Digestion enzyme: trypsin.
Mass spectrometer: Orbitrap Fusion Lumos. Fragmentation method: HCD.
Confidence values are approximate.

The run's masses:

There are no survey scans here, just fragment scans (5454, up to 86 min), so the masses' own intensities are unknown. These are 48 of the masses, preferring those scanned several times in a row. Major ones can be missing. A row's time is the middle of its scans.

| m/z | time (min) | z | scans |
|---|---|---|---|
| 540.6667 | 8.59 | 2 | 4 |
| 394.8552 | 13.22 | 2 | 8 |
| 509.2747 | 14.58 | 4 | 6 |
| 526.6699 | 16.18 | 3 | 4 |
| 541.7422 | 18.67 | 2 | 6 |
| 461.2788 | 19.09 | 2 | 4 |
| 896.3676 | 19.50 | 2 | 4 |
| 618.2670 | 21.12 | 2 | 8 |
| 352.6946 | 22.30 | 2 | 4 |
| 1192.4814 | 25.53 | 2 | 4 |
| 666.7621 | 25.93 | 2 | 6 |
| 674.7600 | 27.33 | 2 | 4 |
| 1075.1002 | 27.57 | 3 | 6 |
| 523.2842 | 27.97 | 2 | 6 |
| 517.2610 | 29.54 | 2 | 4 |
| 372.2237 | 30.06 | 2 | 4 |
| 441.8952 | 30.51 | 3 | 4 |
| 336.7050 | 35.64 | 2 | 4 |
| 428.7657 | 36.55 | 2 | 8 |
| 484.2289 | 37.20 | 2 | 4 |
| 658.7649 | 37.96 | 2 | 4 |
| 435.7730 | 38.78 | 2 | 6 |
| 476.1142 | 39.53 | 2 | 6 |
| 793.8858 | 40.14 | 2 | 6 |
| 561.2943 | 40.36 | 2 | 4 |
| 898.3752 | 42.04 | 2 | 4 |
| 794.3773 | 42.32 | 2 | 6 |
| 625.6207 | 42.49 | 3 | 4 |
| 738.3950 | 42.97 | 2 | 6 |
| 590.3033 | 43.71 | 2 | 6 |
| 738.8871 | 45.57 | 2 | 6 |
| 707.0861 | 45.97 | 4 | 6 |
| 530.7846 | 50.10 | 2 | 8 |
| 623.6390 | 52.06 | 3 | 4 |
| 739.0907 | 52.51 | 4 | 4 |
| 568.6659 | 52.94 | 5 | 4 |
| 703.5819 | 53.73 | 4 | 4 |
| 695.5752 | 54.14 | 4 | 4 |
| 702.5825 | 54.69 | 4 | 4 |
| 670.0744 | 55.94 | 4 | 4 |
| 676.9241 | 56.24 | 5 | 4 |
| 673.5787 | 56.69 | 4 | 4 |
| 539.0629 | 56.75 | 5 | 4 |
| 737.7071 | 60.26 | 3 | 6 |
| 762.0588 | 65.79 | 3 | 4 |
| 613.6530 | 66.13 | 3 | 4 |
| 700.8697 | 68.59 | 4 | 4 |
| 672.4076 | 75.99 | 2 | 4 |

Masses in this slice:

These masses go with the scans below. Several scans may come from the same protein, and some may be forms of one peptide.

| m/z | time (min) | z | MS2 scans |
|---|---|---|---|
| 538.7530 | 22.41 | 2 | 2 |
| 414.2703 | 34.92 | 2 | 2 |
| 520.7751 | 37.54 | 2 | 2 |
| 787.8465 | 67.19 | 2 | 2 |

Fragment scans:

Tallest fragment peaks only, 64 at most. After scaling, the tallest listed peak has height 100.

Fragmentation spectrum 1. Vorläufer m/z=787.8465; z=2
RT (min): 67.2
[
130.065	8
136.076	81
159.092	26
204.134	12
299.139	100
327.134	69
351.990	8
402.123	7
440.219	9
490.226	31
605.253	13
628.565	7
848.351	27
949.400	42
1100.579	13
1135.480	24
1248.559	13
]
Match: YYLWTGWDGNDGK (0.98)
Fragment matches: 204.134 -> y2, 490.226 -> y5, 605.253 -> y6, 848.351 -> y8, 949.400 -> y9, 1135.480 -> y10, 1248.559 -> y11, 327.134 -> b2, 440.219 -> b3, 299.139 -> a2, 402.123 -> internal DGND, 136.076 -> imm Y, 159.092 -> imm W

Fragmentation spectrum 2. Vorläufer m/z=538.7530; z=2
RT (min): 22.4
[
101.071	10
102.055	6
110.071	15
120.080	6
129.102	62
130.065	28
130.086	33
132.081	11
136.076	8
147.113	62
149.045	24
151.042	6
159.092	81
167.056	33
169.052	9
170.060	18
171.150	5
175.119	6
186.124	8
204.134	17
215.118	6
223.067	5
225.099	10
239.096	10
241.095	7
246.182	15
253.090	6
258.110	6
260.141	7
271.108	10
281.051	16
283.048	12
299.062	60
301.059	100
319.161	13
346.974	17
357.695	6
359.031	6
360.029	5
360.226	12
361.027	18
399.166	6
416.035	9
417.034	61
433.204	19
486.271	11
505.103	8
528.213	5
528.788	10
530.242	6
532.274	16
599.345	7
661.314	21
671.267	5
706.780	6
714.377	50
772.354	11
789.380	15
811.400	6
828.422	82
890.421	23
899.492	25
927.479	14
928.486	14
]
Match: WTQEVNDGK (0.99)
Fragment matches: 147.113 -> y1, 204.134 -> y2, 319.161 -> y3, 433.204 -> y4, 532.274 -> y5, 661.314 -> y6, 789.380 -> y7, 890.421 -> y8, 129.102 -> y1-H2O, 130.086 -> y1-NH3, 186.124 -> y2-H2O, 772.354 -> y7-NH3, 399.166 -> b3-NH3, 528.213 -> b4-NH3, 260.141 -> a2, 530.242 -> precursor-NH3^2+, 101.071 -> imm Q, 102.055 -> imm E, 159.092 -> imm W

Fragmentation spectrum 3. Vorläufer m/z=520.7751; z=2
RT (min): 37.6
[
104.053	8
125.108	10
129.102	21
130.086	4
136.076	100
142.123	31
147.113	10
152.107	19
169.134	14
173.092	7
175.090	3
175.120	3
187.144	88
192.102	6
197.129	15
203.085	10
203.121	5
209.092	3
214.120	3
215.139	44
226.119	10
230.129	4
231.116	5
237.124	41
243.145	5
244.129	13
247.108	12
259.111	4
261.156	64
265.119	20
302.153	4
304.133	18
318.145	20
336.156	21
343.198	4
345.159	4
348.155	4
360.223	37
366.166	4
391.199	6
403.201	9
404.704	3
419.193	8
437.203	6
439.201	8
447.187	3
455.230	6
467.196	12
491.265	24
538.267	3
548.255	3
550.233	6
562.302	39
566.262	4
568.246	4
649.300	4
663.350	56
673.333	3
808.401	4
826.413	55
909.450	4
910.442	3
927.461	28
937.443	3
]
Match: LTYTGMINK (0.99)
Fragment matches: 147.113 -> y1, 261.156 -> y2, 562.302 -> y5, 663.350 -> y6, 826.413 -> y7, 927.461 -> y8, 215.139 -> b2, 129.102 -> y1-H2O, 130.086 -> y1-NH3, 243.145 -> y2-H2O, 244.129 -> y2-NH3, 808.401 -> y7-H2O, 404.704 -> y7-H2O^2+, 909.450 -> y8-H2O, 910.442 -> y8-NH3, 455.230 -> y8-H2O^2+, 197.129 -> b2-H2O, 649.300 -> b6-H2O, 187.144 -> a2, 237.124 -> internal TY-CO, 247.108 -> internal TY-H2O, 265.119 -> internal TY, 302.153 -> internal GMI, 348.155 -> internal TYT-H2O, 366.166 -> internal TYT, 403.201 -> internal TGMI, 104.053 -> imm M, 136.076 -> imm Y

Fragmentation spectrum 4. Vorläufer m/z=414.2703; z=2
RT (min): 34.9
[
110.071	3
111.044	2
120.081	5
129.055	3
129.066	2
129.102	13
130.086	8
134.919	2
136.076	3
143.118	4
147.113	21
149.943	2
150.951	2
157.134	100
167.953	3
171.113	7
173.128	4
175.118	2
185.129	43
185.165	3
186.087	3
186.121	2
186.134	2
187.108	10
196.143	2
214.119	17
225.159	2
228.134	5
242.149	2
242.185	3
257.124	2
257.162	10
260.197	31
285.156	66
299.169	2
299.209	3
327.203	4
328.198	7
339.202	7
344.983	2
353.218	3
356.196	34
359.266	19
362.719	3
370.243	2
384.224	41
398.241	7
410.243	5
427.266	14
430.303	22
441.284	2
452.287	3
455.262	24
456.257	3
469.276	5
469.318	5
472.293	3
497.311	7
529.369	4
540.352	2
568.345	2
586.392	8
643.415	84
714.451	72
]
Match: AGINIVLK (0.98)
Fragment matches: 147.113 -> y1, 260.197 -> y2, 359.266 -> y3, 586.392 -> y5, 129.066 -> b2, 242.149 -> b3, 356.196 -> b4, 469.276 -> b5, 568.345 -> b6, 129.102 -> y1-H2O, 130.086 -> y1-NH3, 242.185 -> y2-H2O, 370.243 -> y7-NH3^2+, 328.198 -> a4, 441.284 -> a5, 540.352 -> a6

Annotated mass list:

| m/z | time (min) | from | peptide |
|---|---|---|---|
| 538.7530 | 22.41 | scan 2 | WTQEVNDGK |
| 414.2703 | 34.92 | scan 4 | AGINIVLK |
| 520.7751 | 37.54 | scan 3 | LTYTGMINK |
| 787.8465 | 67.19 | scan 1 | YYLWTGWDGNDGK |